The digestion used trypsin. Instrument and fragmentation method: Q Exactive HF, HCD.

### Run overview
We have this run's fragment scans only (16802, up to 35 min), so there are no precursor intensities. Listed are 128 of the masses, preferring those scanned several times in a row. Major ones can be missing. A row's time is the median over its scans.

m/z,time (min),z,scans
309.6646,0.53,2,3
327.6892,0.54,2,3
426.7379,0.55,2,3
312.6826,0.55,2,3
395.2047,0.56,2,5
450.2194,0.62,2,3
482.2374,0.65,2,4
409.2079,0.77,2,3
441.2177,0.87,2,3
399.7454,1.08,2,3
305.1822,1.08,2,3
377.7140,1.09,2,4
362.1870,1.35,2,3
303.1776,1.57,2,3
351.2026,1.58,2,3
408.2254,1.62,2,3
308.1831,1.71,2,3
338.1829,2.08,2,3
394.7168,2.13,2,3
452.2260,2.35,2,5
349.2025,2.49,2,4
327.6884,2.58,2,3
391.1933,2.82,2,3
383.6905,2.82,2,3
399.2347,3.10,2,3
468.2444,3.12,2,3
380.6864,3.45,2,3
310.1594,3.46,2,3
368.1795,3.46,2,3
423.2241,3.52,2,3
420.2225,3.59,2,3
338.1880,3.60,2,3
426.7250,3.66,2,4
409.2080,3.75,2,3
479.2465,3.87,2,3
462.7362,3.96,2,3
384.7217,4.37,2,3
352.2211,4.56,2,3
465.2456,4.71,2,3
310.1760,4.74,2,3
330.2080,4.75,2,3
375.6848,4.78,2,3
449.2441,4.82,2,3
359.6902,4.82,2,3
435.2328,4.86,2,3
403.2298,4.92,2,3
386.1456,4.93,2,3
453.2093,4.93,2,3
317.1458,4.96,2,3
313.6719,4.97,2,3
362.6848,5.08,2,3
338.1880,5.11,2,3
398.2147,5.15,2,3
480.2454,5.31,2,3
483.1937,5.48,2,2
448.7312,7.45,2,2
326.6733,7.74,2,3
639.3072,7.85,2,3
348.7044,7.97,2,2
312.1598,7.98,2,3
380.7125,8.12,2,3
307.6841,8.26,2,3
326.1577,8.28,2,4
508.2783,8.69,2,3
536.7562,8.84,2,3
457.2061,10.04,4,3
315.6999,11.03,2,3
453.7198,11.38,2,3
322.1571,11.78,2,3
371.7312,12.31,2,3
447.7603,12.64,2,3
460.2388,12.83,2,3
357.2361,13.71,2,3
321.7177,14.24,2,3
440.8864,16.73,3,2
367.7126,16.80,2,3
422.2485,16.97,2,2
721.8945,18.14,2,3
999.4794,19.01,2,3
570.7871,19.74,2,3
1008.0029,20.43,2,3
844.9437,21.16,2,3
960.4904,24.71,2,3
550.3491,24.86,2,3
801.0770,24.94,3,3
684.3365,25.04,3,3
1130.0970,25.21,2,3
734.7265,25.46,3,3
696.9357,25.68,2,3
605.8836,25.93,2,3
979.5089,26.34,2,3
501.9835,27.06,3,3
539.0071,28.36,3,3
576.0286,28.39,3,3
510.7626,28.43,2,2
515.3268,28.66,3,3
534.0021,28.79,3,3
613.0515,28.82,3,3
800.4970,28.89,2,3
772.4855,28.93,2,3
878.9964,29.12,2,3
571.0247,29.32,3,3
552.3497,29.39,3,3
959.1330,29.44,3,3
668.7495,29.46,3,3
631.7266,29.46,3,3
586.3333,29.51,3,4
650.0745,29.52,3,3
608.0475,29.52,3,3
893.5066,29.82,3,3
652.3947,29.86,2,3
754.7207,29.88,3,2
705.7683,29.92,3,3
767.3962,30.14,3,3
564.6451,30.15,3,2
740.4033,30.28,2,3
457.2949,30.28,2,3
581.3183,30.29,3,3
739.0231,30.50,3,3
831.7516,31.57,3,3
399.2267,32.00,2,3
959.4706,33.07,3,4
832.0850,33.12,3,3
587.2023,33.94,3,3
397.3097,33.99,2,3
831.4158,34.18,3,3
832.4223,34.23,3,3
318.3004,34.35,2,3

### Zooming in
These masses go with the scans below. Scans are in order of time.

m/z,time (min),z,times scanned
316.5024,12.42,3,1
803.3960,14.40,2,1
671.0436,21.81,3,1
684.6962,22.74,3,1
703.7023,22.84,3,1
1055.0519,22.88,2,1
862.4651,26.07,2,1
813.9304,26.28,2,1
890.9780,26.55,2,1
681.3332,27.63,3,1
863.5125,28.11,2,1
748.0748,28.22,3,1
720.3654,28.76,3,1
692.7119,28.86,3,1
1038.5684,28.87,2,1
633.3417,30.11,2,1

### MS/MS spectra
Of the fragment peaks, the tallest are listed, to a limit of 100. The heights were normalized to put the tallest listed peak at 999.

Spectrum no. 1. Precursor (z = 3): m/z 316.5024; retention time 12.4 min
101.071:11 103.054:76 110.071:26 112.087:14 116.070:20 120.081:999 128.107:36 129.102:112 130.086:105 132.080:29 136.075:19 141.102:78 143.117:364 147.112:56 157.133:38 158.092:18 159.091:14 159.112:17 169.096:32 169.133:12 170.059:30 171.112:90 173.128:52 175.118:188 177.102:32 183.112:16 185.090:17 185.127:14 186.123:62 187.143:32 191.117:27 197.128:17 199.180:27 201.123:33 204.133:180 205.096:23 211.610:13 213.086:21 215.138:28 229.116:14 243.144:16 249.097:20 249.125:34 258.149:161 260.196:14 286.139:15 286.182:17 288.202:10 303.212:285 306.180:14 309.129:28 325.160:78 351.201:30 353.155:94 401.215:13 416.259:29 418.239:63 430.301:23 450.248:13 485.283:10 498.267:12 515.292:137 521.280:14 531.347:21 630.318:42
Possible identities:
- FGIDPDKR (99%)
Fragment matches: 175.118 (y1+); 303.212 (y2+); 418.239 (y3+); 515.292 (y4+); 258.149 (y4++); 630.318 (y5+); 205.096 (b2+); 158.092 (y1-NH3+); 401.215 (y3-NH3+); 498.267 (y4-NH3+); 177.102 (a2+); 143.117 (internal GI-CO); 171.112 (internal GI); 185.090 (internal DP-CO); 201.123 (internal ID-CO); 213.086 (internal DP); 229.116 (internal ID); 286.139 (internal GID); 112.087 (Imm-R-NH3); 120.081 (Imm-F)

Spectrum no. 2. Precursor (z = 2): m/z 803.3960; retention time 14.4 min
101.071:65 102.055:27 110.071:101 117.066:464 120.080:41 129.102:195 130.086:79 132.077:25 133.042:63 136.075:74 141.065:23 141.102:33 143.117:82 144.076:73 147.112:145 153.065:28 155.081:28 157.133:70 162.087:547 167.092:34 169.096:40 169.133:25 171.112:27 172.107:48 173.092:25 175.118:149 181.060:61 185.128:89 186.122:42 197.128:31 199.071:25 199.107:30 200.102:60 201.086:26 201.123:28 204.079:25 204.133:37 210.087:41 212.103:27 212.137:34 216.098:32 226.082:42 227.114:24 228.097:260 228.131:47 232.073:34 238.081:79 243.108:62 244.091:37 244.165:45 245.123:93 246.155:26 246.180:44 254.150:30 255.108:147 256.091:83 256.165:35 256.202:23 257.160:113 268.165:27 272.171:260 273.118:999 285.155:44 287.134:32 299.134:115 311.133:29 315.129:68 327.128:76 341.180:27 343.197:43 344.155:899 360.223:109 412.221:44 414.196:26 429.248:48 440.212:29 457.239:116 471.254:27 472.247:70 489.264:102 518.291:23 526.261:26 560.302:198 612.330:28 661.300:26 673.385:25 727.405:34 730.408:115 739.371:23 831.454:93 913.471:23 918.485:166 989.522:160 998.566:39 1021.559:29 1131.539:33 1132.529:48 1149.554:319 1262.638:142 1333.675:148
Possible identities:
- (cam)-SQAIC(cam)ASTGIAENVK (65%)
Fragment matches: 147.112 (y1+); 246.180 (y2+); 360.223 (y3+); 489.264 (y4+); 560.302 (y5+); 673.385 (y6+); 730.408 (y7+); 831.454 (y8+); 918.485 (y9+); 989.522 (y10+); 1149.554 (y11+); 1262.638 (y12+); 1333.675 (y13+); 273.118 (b2+); 344.155 (b3+); 457.239 (b4+); 129.102 (y1-H2O+); 130.086 (y1-NH3+); 343.197 (y3-NH3+); 471.254 (y4-H2O+); 1131.539 (y11-H2O+); 1132.529 (y11-NH3+); 255.108 (b2-H2O+); 256.091 (b2-NH3+); 327.128 (b3-NH3+); 440.212 (b4-NH3+); 117.066 (a1+); 245.123 (a2+); 143.117 (internal GI-CO); 157.133 (internal AI-CO); 171.112 (internal GI); 172.107 (internal QA-CO); 173.092 (internal AE-CO); 185.128 (internal AI); 200.102 (internal QA); 201.086 (internal AE); 204.079 (internal C(cam)A-CO); 216.098 (internal EN-CO); 226.082 (internal EN-H2O); 232.073 (internal C(cam)A); 244.091 (internal EN); 315.129 (internal AEN); 414.196 (internal AENV); 101.071 (Imm-Q); 102.055 (Imm-E); 133.042 (Imm-C(cam))

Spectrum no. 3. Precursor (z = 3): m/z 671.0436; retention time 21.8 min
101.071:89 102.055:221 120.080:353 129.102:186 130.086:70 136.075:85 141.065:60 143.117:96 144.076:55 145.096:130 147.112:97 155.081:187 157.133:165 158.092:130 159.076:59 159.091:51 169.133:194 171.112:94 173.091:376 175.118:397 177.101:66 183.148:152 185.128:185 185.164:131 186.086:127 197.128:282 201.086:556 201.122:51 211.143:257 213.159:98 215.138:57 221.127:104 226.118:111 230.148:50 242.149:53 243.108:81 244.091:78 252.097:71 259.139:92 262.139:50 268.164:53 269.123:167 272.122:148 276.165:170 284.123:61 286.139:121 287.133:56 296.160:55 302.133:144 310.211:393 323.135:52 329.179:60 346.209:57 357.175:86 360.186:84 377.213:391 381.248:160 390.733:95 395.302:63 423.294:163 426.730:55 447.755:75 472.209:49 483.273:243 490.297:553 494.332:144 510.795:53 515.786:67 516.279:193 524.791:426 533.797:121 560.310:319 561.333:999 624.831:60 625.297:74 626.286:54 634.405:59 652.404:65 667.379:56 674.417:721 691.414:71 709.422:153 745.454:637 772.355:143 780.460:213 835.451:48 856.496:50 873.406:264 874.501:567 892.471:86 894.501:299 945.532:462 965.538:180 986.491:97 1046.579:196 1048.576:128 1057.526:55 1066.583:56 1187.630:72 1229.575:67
Possible identities:
- IPVIAGTGANATAEAIALTTR (98%)
Fragment matches: 175.118 (y1+); 276.165 (y2+); 377.213 (y3+); 490.297 (y4+); 561.333 (y5+); 674.417 (y6+); 745.454 (y7+); 874.501 (y8+); 945.532 (y9+); 1046.579 (y10+); 211.143 (b2+); 310.211 (b3+); 423.294 (b4+); 494.332 (b5+); 652.404 (b7+); 709.422 (b8+); 780.460 (b9+); 894.501 (b10+); 965.538 (b11+); 1066.583 (b12+); 158.092 (y1-NH3+); 259.139 (y2-NH3+); 360.186 (y3-NH3+); 892.471 (y19-NH3++); 691.414 (b8-H2O+); 1048.576 (b12-H2O+); 183.148 (a2+); 395.302 (a4+); 141.065 (internal GT-H2O); 145.096 (internal AT-CO); 155.081 (internal AT-H2O); 157.133 (internal IA-CO); 159.076 (internal GT); 169.133 (internal PV-CO); 173.091 (internal AT); 185.128 (internal IA); 185.164 (internal VI-CO); 186.086 (internal AN); 197.128 (internal PV); 201.086 (internal AE); 213.159 (internal VI); 215.138 (internal LT); 242.149 (internal IAG); 243.108 (internal GAN); 269.123 (internal NAT-H2O); 272.122 (internal AEA); 284.123 (internal TAE-H2O); 287.133 (internal NAT); 302.133 (internal TAE); 381.248 (internal PVIA); 102.055 (Imm-E)

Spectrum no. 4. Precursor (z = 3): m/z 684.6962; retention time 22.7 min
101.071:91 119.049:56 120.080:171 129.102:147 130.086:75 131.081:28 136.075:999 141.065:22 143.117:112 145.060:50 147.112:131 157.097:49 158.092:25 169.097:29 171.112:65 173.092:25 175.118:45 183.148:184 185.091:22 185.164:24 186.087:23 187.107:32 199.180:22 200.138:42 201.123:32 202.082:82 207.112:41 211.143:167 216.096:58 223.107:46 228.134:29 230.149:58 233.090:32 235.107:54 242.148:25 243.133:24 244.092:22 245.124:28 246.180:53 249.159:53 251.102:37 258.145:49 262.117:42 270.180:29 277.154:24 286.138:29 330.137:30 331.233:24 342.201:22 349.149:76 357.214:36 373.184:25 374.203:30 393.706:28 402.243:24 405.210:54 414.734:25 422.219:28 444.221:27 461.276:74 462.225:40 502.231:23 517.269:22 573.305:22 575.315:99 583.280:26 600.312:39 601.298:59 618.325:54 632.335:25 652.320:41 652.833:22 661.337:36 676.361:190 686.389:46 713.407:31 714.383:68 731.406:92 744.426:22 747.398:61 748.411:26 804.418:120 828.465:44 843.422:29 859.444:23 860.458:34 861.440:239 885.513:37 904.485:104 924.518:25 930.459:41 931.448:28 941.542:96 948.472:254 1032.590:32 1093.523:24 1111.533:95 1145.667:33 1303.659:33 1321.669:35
Possible identities:
- VGISFNLPLYSGGATNSQVK (50%)
- VGLSFNLPLYSGGATNSQVK (50%)
Fragment matches, taking the likeliest candidate: 147.112 (y1+); 246.180 (y2+); 575.315 (y5+); 676.361 (y6+); 747.398 (y7+); 374.203 (y7++); 804.418 (y8+); 861.440 (y9+); 948.472 (y10+); 1111.533 (y11+); 1321.669 (y13+); 661.337 (y13++); 157.097 (b2+); 270.180 (b3+); 357.214 (b4+); 618.325 (b6+); 731.406 (b7+); 828.465 (b8+); 941.542 (b9+); 130.086 (y1-NH3+); 393.706 (y8-H2O++); 843.422 (y9-H2O+); 422.219 (y9-H2O++); 930.459 (y10-H2O+); 931.448 (y10-NH3+); 1093.523 (y11-H2O+); 1303.659 (y13-H2O+); 600.312 (b6-H2O+); 601.298 (b6-NH3+); 714.383 (b7-NH3+); 924.518 (b9-NH3+); 129.102 (a2+); 143.117 (internal GI-CO); 145.060 (internal SG); 171.112 (internal GI); 173.092 (internal AT); 183.148 (internal LP-CO); 186.087 (internal GGA); 200.138 (internal NL-CO); 201.123 (internal IS); 202.082 (internal NS); 207.112 (internal SF-CO); 211.143 (internal LP); 216.096 (internal TN); 223.107 (internal YS-CO); 228.134 (internal NL); 233.090 (internal YS-H2O); 235.107 (internal SF); 249.159 (internal LY-CO); 251.102 (internal YS); 258.145 (internal GIS); 262.117 (internal FN); 277.154 (internal LY); 330.137 (internal NSQ); 349.149 (internal SFN); 405.210 (internal GISF); 101.071 (Imm-Q); 120.080 (Imm-F); 136.075 (Imm-Y)

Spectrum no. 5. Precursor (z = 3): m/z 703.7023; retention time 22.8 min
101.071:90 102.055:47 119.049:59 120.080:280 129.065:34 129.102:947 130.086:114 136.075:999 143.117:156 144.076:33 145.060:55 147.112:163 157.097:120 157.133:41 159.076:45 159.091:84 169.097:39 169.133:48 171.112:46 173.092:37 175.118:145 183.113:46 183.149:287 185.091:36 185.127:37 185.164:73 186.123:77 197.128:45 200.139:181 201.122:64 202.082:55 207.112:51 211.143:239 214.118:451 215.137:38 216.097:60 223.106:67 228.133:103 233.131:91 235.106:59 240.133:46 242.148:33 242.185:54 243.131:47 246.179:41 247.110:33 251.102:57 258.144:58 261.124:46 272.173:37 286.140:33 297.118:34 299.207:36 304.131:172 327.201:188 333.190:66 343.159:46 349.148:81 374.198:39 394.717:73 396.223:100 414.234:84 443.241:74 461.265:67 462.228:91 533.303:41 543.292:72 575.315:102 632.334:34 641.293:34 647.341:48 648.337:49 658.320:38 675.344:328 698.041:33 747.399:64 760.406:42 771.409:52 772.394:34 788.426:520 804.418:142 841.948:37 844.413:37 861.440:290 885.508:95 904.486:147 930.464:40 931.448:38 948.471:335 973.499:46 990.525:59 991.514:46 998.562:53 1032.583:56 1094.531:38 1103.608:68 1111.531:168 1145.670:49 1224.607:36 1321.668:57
Possible identities:
- (cam)-VGISFNLPLYSGGATNSQVK (65%)
- (cam)-VGLSFNLPLYSGGATNSQVK (25%)
Fragment matches, taking the likeliest candidate: 147.112 (y1+); 246.179 (y2+); 461.265 (y4+); 575.315 (y5+); 747.399 (y7+); 374.198 (y7++); 804.418 (y8+); 861.440 (y9+); 948.471 (y10+); 1111.531 (y11+); 1224.607 (y12+); 1321.668 (y13+); 157.097 (b1+); 214.118 (b2+); 327.201 (b3+); 414.234 (b4+); 675.344 (b6+); 788.426 (b7+); 998.562 (b9+); 130.086 (y1-NH3+); 844.413 (y9-NH3+); 930.464 (y10-H2O+); 931.448 (y10-NH3+); 396.223 (b4-H2O+); 543.292 (b5-H2O+); 658.320 (b6-NH3+); 129.102 (a1+); 186.123 (a2+); 299.207 (a3+); 129.065 (internal GA); 143.117 (internal GI-CO); 145.060 (internal SG); 171.112 (internal GI); 173.092 (internal AT); 183.113 (internal IS-H2O); 183.149 (internal LP-CO); 200.139 (internal NL-CO); 201.122 (internal IS); 202.082 (internal NS); 207.112 (internal SF-CO); 211.143 (internal LP); 216.097 (internal TN); 223.106 (internal YS-CO); 228.133 (internal NL); 235.106 (internal SF); 240.133 (internal GIS-H2O); 251.102 (internal YS); 258.144 (internal GIS); 349.148 (internal SFN); 101.071 (Imm-Q); 120.080 (Imm-F); 136.075 (Imm-Y)

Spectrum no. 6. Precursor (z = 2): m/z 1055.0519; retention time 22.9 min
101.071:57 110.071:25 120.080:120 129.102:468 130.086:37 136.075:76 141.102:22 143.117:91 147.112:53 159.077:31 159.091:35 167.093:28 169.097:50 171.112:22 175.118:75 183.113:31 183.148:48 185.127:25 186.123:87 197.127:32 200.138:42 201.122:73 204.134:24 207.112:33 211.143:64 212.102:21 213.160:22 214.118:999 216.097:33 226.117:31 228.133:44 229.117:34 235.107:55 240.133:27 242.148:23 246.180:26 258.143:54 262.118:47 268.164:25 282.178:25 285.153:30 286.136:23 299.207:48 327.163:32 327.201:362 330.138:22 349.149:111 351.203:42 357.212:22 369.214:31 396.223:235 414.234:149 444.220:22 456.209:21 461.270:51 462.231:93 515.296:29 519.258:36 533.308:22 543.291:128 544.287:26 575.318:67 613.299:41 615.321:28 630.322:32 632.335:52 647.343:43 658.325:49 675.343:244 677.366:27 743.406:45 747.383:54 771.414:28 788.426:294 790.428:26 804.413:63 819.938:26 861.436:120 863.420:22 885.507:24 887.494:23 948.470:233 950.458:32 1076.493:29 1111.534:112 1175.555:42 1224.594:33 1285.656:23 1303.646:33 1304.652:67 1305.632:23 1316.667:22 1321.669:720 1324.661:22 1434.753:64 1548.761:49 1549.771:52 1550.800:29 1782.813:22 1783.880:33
Possible identities:
- (cam)-VGISFNLPLYSGGATNSQVK (55%)
- (cam)-VGLSFNLPLYSGGATNSQVK (20%)
Fragment matches, taking the likeliest candidate: 147.112 (y1+); 246.180 (y2+); 461.270 (y4+); 575.318 (y5+); 804.413 (y8+); 861.436 (y9+); 948.470 (y10+); 1111.534 (y11+); 1321.669 (y13+); 1434.753 (y14+); 214.118 (b2+); 327.201 (b3+); 414.234 (b4+); 675.343 (b6+); 788.426 (b7+); 130.086 (y1-NH3+); 357.212 (y3-NH3+); 1304.652 (y13-NH3+); 396.223 (b4-H2O+); 543.291 (b5-H2O+); 129.102 (a1+); 186.123 (a2+); 299.207 (a3+); 143.117 (internal GI-CO); 171.112 (internal GI); 183.113 (internal IS-H2O); 183.148 (internal LP-CO); 200.138 (internal NL-CO); 201.122 (internal IS); 207.112 (internal SF-CO); 211.143 (internal LP); 216.097 (internal TN); 228.133 (internal NL); 235.107 (internal SF); 240.133 (internal GIS-H2O); 258.143 (internal GIS); 262.118 (internal FN); 330.138 (internal NSQ); 349.149 (internal SFN); 462.231 (internal ISFN); 101.071 (Imm-Q); 120.080 (Imm-F); 136.075 (Imm-Y)

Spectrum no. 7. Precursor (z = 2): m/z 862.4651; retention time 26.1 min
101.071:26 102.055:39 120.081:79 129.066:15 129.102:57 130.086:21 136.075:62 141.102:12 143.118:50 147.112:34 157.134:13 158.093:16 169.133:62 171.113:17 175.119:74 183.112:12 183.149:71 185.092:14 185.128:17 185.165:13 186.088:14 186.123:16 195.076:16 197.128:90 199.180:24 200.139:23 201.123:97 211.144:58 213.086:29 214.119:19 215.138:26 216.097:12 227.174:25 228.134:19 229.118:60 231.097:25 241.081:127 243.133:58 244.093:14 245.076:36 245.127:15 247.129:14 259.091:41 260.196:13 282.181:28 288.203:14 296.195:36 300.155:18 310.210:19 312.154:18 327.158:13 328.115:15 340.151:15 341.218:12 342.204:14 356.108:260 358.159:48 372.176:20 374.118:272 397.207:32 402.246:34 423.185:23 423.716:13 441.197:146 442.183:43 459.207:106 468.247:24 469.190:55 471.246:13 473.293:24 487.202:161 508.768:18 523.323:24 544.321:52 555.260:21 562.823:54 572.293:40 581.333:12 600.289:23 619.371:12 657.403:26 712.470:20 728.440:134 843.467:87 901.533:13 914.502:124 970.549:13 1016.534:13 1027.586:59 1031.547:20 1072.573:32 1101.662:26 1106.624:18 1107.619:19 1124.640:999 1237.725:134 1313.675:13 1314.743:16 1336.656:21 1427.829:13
Possible identities:
- EEDILPLADALAAGGIR (99%)
Fragment matches: 175.119 (y1+); 288.203 (y2+); 402.246 (y4+); 544.321 (y6+); 657.403 (y7+); 728.440 (y8+); 843.467 (y9+); 914.502 (y10+); 1027.586 (y11+); 1124.640 (y12+); 562.823 (y12++); 1237.725 (y13+); 619.371 (y13++); 259.091 (b2+); 374.118 (b3+); 487.202 (b4+); 600.289 (b5+); 158.093 (y1-NH3+); 1106.624 (y12-H2O+); 1107.619 (y12-NH3+); 241.081 (b2-H2O+); 356.108 (b3-H2O+); 469.190 (b4-H2O+); 102.055 (a1+); 231.097 (a2+); 459.207 (a4+); 572.293 (a5+); 101.071 (internal AG-CO); 129.066 (internal AG); 143.118 (internal GI-CO); 157.134 (internal LA-CO); 171.113 (internal GI); 183.149 (internal LP-CO); 185.128 (internal LA); 186.088 (internal AGG); 199.180 (internal IL-CO); 201.123 (internal DI-CO); 211.144 (internal LP); 227.174 (internal IL); 228.134 (internal GGI); 229.118 (internal DI); 245.076 (internal ED); 282.181 (internal PLA); 300.155 (internal LAD); 340.151 (internal EDI-H2O); 342.204 (internal DIL); 358.159 (internal EDI); 397.207 (internal PLAD); 468.247 (internal PLADA); 471.246 (internal EDIL); 581.333 (internal PLADAL)

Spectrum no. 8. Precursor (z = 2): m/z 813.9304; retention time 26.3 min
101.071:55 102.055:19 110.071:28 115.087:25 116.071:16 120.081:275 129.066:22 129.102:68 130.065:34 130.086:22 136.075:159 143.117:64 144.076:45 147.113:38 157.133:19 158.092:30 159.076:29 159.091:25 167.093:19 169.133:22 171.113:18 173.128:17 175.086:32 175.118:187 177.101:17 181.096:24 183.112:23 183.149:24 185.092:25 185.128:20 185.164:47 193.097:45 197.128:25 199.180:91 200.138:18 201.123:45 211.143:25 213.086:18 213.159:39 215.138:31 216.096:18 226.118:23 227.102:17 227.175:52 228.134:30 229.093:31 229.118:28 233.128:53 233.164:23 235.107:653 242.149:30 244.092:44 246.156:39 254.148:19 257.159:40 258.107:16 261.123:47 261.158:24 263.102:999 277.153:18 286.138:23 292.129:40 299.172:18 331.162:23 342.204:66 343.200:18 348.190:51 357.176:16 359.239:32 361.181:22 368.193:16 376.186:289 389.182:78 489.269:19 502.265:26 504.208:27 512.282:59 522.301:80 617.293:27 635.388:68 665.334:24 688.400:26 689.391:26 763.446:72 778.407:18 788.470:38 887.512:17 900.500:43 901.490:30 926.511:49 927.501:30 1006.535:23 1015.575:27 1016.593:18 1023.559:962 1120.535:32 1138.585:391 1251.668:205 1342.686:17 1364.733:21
Possible identities:
- DFIIDPYQIYLAR (99%)
Fragment matches: 175.118 (y1+); 246.156 (y2+); 359.239 (y3+); 522.301 (y4+); 635.388 (y5+); 763.446 (y6+); 926.511 (y7+); 1023.559 (y8+); 512.282 (y8++); 1138.585 (y9+); 1251.668 (y10+); 263.102 (b2+); 376.186 (b3+); 489.269 (b4+); 158.092 (y1-NH3+); 1006.535 (y8-NH3+); 235.107 (a2+); 348.190 (a3+); 157.133 (internal LA-CO); 185.092 (internal DP-CO); 185.128 (internal LA); 199.180 (internal II-CO); 201.123 (internal ID-CO); 213.086 (internal DP); 227.175 (internal II); 229.118 (internal ID); 233.128 (internal PY-CO); 233.164 (internal FI-CO); 242.149 (internal QI); 261.123 (internal PY); 261.158 (internal FI); 277.153 (internal IY); 292.129 (internal YQ); 342.204 (internal IID); 389.182 (internal PYQ); 502.265 (internal PYQI); 504.208 (internal DPYQ); 778.407 (internal PYQIYL); 101.071 (Imm-Q); 120.081 (Imm-F); 136.075 (Imm-Y)

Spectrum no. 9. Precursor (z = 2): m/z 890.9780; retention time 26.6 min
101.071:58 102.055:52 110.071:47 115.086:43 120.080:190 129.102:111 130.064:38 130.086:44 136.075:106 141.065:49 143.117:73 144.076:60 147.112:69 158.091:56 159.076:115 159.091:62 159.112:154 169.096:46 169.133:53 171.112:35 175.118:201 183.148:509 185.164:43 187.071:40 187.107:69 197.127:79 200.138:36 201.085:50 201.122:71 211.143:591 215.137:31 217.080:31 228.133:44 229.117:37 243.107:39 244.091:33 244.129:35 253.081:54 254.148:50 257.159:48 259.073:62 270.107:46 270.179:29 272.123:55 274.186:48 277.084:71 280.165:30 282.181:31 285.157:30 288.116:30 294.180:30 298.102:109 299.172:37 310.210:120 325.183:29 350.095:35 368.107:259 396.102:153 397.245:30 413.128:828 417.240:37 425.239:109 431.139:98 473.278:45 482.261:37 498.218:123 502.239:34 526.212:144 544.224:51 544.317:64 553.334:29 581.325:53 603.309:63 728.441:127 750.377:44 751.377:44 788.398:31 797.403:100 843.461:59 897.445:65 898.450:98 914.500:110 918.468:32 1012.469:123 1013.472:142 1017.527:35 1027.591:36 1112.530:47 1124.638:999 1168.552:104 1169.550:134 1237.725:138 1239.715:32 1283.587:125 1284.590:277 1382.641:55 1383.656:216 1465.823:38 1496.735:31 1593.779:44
Possible identities:
- E(cam)EDILPLADALAAGGIR (45%)
- (cam)-EEDILPLADALAAGGIR (25%)
- EE(cam)DILPLADALAAGGIR (15%)
Fragment matches, taking the likeliest candidate: 175.118 (y1+); 473.278 (y5+); 544.317 (y6+); 728.441 (y8+); 843.461 (y9+); 914.500 (y10+); 1027.591 (y11+); 1124.638 (y12+); 1237.725 (y13+); 1465.823 (y15+); 431.139 (b3+); 544.224 (b4+); 158.091 (y1-NH3+); 298.102 (b2-H2O+); 413.128 (b3-H2O+); 526.212 (b4-H2O+); 159.076 (a1+); 288.116 (a2+); 228.133 (internal GGI); 282.181 (internal PLA); 299.172 (internal AGGI); 581.325 (internal PLADAL); 102.055 (Imm-E)

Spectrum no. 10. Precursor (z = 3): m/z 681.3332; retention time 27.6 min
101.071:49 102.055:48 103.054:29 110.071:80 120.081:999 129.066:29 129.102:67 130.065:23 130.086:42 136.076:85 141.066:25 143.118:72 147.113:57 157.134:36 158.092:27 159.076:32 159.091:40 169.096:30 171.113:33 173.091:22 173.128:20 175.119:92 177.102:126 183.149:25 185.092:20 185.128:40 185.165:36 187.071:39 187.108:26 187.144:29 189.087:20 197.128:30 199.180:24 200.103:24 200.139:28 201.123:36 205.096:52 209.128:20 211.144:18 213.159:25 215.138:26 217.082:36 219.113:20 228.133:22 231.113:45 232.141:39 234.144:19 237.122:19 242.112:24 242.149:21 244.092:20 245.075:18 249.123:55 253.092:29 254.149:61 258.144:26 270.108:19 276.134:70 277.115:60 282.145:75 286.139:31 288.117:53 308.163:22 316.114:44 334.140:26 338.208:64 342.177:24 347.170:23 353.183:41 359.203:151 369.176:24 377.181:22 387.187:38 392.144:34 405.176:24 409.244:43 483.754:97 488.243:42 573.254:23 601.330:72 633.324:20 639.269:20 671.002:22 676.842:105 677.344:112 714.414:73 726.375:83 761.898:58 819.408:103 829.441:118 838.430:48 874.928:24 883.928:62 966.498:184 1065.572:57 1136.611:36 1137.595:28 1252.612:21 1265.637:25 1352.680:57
Possible identities:
- AGFEDAVSEAVHDILEPSR (99%)
Fragment matches: 175.119 (y1+); 359.203 (y3+); 488.243 (y4+); 601.330 (y5+); 714.414 (y6+); 829.441 (y7+); 966.498 (y8+); 483.754 (y8++); 1065.572 (y9+); 1136.611 (y10+); 1265.637 (y11+); 633.324 (y11++); 1352.680 (y12+); 676.842 (y12++); 726.375 (y13++); 761.898 (y14++); 819.408 (y15++); 883.928 (y16++); 129.066 (b2+); 276.134 (b3+); 405.176 (b4+); 158.092 (y1-NH3+); 342.177 (y3-NH3+); 874.928 (y16-H2O++); 101.071 (a2+); 377.181 (a4+); 143.118 (internal AV-CO); 159.076 (internal DA-CO); 169.096 (internal VS-H2O); 171.113 (internal AV); 177.102 (internal GF-CO); 185.092 (internal PS); 187.071 (internal DA); 187.108 (internal VS); 189.087 (internal SE-CO); 205.096 (internal GF); 217.082 (internal SE); 245.075 (internal ED); 253.092 (internal HD); 258.144 (internal AVS); 270.108 (internal SEA-H2O); 286.139 (internal DAV); 288.117 (internal SEA); 316.114 (internal EDA); 334.140 (internal GFE); 387.187 (internal AVSE); 392.144 (internal FED); 102.055 (Imm-E); 110.071 (Imm-H); 120.081 (Imm-F); 677.344 (y12++ M+1)

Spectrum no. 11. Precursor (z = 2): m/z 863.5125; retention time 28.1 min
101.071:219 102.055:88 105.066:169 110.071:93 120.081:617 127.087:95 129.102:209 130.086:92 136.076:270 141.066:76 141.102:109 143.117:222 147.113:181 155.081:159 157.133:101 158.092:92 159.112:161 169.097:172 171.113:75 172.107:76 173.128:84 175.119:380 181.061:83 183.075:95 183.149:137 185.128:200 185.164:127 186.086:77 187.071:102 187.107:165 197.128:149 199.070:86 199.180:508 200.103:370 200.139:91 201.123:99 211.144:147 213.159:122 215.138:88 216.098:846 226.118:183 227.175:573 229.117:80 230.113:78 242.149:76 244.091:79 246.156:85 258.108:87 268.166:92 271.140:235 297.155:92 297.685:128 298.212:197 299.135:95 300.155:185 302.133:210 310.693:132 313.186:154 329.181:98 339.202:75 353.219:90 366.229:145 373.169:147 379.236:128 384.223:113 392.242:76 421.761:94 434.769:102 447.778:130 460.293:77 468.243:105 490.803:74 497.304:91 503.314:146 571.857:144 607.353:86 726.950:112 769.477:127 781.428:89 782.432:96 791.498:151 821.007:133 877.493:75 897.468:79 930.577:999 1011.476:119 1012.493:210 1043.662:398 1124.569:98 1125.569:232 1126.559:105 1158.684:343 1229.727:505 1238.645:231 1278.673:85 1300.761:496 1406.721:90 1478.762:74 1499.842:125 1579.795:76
Possible identities:
- LLAQAADLPILFLTAR (99%)
Fragment matches: 175.119 (y1+); 246.156 (y2+); 460.293 (y4+); 607.353 (y5+); 930.577 (y8+); 1043.662 (y9+); 1158.684 (y10+); 1229.727 (y11+); 1300.761 (y12+); 1499.842 (y14+); 227.175 (b2+); 298.212 (b3+); 497.304 (b5+); 158.092 (y1-NH3+); 199.180 (a2+); 258.108 (internal AAD); 271.140 (internal AQA); 300.155 (internal ADL); 313.186 (internal LAQ); 384.223 (internal LAQA); 101.071 (Imm-Q); 120.081 (Imm-F)

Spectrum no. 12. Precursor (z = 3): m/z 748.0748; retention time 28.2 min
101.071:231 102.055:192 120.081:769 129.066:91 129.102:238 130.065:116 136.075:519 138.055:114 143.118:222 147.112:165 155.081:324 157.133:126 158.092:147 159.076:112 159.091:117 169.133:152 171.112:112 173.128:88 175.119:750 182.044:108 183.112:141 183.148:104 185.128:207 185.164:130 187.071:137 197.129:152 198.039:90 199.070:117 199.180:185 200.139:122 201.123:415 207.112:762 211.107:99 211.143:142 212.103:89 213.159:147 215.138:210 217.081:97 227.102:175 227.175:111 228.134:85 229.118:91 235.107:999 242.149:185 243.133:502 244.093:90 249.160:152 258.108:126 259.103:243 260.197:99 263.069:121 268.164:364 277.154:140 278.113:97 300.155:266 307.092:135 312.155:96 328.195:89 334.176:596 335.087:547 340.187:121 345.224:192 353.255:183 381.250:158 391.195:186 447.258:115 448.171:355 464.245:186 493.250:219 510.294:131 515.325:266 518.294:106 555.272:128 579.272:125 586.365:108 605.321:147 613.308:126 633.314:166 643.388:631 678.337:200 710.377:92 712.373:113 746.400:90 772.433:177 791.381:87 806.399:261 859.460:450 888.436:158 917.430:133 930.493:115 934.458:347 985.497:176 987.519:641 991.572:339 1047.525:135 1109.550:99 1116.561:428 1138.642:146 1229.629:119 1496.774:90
Possible identities:
- SFVIADIPGLIEGASEGAGLGIR (99%)
Fragment matches: 175.119 (y1+); 345.224 (y3+); 515.325 (y5+); 586.365 (y6+); 643.388 (y7+); 772.433 (y8+); 859.460 (y9+); 930.493 (y10+); 987.519 (y11+); 1116.561 (y12+); 235.107 (b2+); 334.176 (b3+); 447.258 (b4+); 518.294 (b5+); 746.400 (b7+); 158.092 (y1-NH3+); 328.195 (y3-NH3+); 207.112 (a2+); 228.134 (internal GLG); 242.149 (internal AGL); 258.108 (internal EGA); 268.164 (internal IPG); 300.155 (internal IAD); 381.250 (internal IPGL); 510.294 (internal PGLIE); 102.055 (Imm-E); 120.081 (Imm-F)

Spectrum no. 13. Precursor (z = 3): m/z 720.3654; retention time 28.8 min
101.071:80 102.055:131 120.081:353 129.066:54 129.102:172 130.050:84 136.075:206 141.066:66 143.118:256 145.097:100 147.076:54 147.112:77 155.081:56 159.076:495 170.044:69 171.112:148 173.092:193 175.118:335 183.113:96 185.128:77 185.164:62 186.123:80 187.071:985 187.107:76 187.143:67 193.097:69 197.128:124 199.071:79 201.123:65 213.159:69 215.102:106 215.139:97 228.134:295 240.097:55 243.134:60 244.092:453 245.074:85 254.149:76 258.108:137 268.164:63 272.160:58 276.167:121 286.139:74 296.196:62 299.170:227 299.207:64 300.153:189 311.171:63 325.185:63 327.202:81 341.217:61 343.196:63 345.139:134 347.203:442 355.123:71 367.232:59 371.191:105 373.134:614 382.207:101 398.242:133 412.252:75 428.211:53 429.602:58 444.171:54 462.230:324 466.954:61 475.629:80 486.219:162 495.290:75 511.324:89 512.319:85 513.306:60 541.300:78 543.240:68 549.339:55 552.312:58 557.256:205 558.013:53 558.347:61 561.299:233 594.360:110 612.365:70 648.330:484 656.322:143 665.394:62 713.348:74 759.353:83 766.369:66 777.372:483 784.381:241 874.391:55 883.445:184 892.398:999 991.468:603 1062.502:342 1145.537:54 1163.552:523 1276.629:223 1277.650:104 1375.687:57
Possible identities:
- DAGEIAVGAVITAVDESVDATR (99%)
Fragment matches: 175.118 (y1+); 276.167 (y2+); 347.203 (y3+); 462.230 (y4+); 561.299 (y5+); 648.330 (y6+); 777.372 (y7+); 892.398 (y8+); 991.468 (y9+); 1062.502 (y10+); 1163.552 (y11+); 1276.629 (y12+); 187.071 (b2+); 244.092 (b3+); 373.134 (b4+); 486.219 (b5+); 557.256 (b6+); 656.322 (b7+); 713.348 (b8+); 784.381 (b9+); 883.445 (b10+); 874.391 (y8-H2O+); 1145.537 (y11-H2O+); 355.123 (b4-H2O+); 766.369 (b9-H2O+); 159.076 (a2+); 345.139 (a4+); 101.071 (internal AG-CO); 129.066 (internal AG); 143.118 (internal AV-CO); 145.097 (internal TA-CO); 155.081 (internal TA-H2O); 171.112 (internal AV); 173.092 (internal TA); 185.128 (internal IA); 185.164 (internal VI-CO); 187.107 (internal SV); 187.143 (internal IT-CO); 197.128 (internal IT-H2O); 213.159 (internal VI); 215.102 (internal VD); 215.139 (internal IT); 228.134 (internal AVG); 240.097 (internal AGE-H2O); 243.134 (internal EI); 245.074 (internal DE); 254.149 (internal TAV-H2O); 258.108 (internal AGE); 272.160 (internal TAV); 286.139 (internal AVD); 299.170 (internal AVGA); 300.153 (internal GEI); 327.202 (internal VGAV); 341.217 (internal IAVG); 371.191 (internal AGEI); 102.055 (Imm-E)

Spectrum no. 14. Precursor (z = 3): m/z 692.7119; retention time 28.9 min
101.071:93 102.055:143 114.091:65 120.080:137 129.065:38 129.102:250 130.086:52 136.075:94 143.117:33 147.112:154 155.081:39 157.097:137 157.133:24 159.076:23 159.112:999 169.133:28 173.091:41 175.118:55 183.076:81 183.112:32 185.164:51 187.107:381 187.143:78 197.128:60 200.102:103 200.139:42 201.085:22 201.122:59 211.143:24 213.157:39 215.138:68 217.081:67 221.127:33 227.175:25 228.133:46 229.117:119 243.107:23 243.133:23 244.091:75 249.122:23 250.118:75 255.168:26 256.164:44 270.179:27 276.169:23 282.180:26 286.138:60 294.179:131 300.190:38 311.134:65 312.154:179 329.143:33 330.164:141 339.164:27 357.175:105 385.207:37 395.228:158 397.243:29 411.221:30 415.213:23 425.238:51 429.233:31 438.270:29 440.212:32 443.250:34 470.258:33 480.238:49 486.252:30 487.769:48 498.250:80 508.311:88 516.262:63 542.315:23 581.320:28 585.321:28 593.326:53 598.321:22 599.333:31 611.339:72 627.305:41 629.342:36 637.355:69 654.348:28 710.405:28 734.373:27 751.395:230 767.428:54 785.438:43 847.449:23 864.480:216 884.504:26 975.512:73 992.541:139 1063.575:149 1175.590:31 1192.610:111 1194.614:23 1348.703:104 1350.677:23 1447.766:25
Possible identities:
- SVLDTIVGVEAQLNELTFK (99%)
Fragment matches: 147.112 (y1+); 294.179 (y2+); 395.228 (y3+); 508.311 (y4+); 637.355 (y5+); 751.395 (y6+); 864.480 (y7+); 992.541 (y8+); 1063.575 (y9+); 1192.610 (y10+); 1348.703 (y12+); 1447.766 (y13+); 187.107 (b2+); 300.190 (b3+); 415.213 (b4+); 516.262 (b5+); 629.342 (b6+); 785.438 (b8+); 884.504 (b9+); 129.102 (y1-H2O+); 130.086 (y1-NH3+); 276.169 (y2-H2O+); 734.373 (y6-NH3+); 847.449 (y7-NH3+); 975.512 (y8-NH3+); 487.769 (y8-H2O++); 1175.590 (y10-NH3+); 282.180 (b3-H2O+); 498.250 (b5-H2O+); 611.339 (b6-H2O+); 710.405 (b7-H2O+); 767.428 (b8-H2O+); 159.112 (a2+); 157.097 (internal VG); 173.091 (internal EA-CO); 183.076 (internal EA-H2O); 185.164 (internal VL-CO); 187.143 (internal TI-CO); 197.128 (internal TI-H2O); 200.102 (internal AQ); 200.139 (internal LN-CO); 201.085 (internal EA); 201.122 (internal LD-CO); 213.157 (internal VL); 215.138 (internal TI); 217.081 (internal DT); 221.127 (internal TF-CO); 228.133 (internal LN); 229.117 (internal LD); 243.133 (internal EL); 244.091 (internal NE); 249.122 (internal TF); 256.164 (internal VGV); 270.179 (internal IVG); 286.138 (internal GVE); 311.134 (internal EAQ-H2O); 312.154 (internal LDT-H2O); 329.143 (internal EAQ); 330.164 (internal LDT); 339.164 (internal LNE-H2O); 357.175 (internal LNE); 385.207 (internal VGVE); 429.233 (internal VLDT); 443.250 (internal LDTI); 470.258 (internal LNEL); 101.071 (Imm-Q); 102.055 (Imm-E); 120.080 (Imm-F)

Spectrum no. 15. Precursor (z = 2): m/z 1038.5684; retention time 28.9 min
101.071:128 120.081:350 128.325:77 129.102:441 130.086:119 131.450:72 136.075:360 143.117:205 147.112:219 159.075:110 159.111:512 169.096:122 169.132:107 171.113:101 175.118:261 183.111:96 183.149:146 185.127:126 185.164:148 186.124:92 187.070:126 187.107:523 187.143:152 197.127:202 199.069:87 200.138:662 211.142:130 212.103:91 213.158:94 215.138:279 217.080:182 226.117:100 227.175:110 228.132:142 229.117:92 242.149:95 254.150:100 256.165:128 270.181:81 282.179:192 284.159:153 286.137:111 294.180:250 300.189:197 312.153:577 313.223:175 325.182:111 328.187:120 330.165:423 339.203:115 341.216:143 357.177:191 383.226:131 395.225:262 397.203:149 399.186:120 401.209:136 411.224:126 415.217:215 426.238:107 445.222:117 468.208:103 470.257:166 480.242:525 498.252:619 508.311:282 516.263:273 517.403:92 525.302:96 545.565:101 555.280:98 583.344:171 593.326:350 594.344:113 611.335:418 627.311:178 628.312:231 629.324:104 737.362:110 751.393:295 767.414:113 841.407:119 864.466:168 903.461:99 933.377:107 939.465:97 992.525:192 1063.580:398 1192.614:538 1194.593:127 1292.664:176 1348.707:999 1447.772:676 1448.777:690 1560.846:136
The same neutral mass as scan 14, at another charge and at about the same time. Shared peaks include that scan's y4+, y6+, y7+, y8+, y9+, y10+, y12+ and y13+.
Possible identities:
- SVLDTIVGVEAQLNELTFK (90%)
Fragment matches: 147.112 (y1+); 294.180 (y2+); 395.225 (y3+); 508.311 (y4+); 751.393 (y6+); 864.466 (y7+); 992.525 (y8+); 1063.580 (y9+); 1192.614 (y10+); 1348.707 (y12+); 1447.772 (y13+); 1560.846 (y14+); 187.107 (b2+); 300.189 (b3+); 415.217 (b4+); 516.263 (b5+); 129.102 (y1-H2O+); 130.086 (y1-NH3+); 169.096 (b2-H2O+); 282.179 (b3-H2O+); 397.203 (b4-H2O+); 498.252 (b5-H2O+); 611.335 (b6-H2O+); 767.414 (b8-H2O+); 159.111 (a2+); 185.164 (internal VL-CO); 187.143 (internal TI-CO); 197.127 (internal TI-H2O); 199.069 (internal DT-H2O); 200.138 (internal LN-CO); 213.158 (internal VL); 215.138 (internal TI); 217.080 (internal DT); 228.132 (internal LN); 229.117 (internal LD); 242.149 (internal QL); 256.165 (internal VGV); 270.181 (internal IVG); 286.137 (internal GVE); 312.153 (internal LDT-H2O); 328.187 (internal VLD); 330.165 (internal LDT); 357.177 (internal LNE); 470.257 (internal LNEL); 101.071 (Imm-Q); 120.081 (Imm-F); 1448.777 (y13+ M+1)

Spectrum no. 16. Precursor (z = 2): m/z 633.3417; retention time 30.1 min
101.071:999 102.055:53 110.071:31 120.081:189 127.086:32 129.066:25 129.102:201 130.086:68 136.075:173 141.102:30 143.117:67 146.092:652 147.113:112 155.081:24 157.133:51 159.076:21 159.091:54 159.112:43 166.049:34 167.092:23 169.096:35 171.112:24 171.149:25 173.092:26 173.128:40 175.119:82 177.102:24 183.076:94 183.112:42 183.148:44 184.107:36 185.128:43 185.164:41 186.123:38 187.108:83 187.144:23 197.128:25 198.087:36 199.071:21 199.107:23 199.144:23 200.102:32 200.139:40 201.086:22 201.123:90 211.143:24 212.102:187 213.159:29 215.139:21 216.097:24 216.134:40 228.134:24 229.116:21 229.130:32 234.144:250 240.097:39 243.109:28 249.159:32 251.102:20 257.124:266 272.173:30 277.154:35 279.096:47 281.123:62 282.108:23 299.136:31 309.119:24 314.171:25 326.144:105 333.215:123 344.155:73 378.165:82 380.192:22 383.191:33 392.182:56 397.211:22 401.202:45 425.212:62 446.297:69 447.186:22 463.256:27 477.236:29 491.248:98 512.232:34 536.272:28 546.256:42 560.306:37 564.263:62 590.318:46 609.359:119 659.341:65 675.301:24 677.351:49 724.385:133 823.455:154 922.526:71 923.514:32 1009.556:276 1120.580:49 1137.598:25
Possible identities:
- (cam)-AQSVVDYLVSK (85%)
Fragment matches: 147.113 (y1+); 234.144 (y2+); 333.215 (y3+); 446.297 (y4+); 609.359 (y5+); 724.385 (y6+); 823.455 (y7+); 922.526 (y8+); 1009.556 (y9+); 129.066 (b1+); 257.124 (b2+); 344.155 (b3+); 129.102 (y1-H2O+); 130.086 (y1-NH3+); 216.134 (y2-H2O+); 1120.580 (y10-NH3+); 560.306 (y10-H2O++); 240.097 (b2-NH3+); 326.144 (b3-H2O+); 425.212 (b4-H2O+); 101.071 (a1+); 229.130 (a2+); 159.112 (internal SV-CO); 169.096 (internal SV-H2O); 171.149 (internal VV-CO); 185.164 (internal LV-CO); 187.108 (internal SV); 198.087 (internal QS-H2O); 199.144 (internal VV); 213.159 (internal LV); 216.097 (internal QS); 249.159 (internal YL-CO); 251.102 (internal DY-CO); 277.154 (internal YL); 279.096 (internal DY); 314.171 (internal VVD); 378.165 (internal VDY); 392.182 (internal DYL); 401.202 (internal SVVD); 463.256 (internal YLVS); 477.236 (internal VVDY); 491.248 (internal VDYL); 136.075 (Imm-Y)

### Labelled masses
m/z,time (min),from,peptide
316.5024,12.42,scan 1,FGIDPDKR
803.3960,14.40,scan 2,(cam)-SQAIC(cam)ASTGIAENVK (uncertain)
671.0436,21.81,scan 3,IPVIAGTGANATAEAIALTTR
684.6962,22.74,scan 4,VGISFNLPLYSGGATNSQVK (I or L uncertain)
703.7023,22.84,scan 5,(cam)-VGISFNLPLYSGGATNSQVK (I or L uncertain)
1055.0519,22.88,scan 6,(cam)-VGISFNLPLYSGGATNSQVK (uncertain)
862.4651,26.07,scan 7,EEDILPLADALAAGGIR
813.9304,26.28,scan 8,DFIIDPYQIYLAR
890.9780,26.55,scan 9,E(cam)EDILPLADALAAGGIR (site uncertain)
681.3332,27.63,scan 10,AGFEDAVSEAVHDILEPSR
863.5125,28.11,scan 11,LLAQAADLPILFLTAR
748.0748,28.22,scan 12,SFVIADIPGLIEGASEGAGLGIR
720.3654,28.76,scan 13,DAGEIAVGAVITAVDESVDATR
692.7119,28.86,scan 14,SVLDTIVGVEAQLNELTFK
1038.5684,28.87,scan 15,SVLDTIVGVEAQLNELTFK
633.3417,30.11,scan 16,(cam)-AQSVVDYLVSK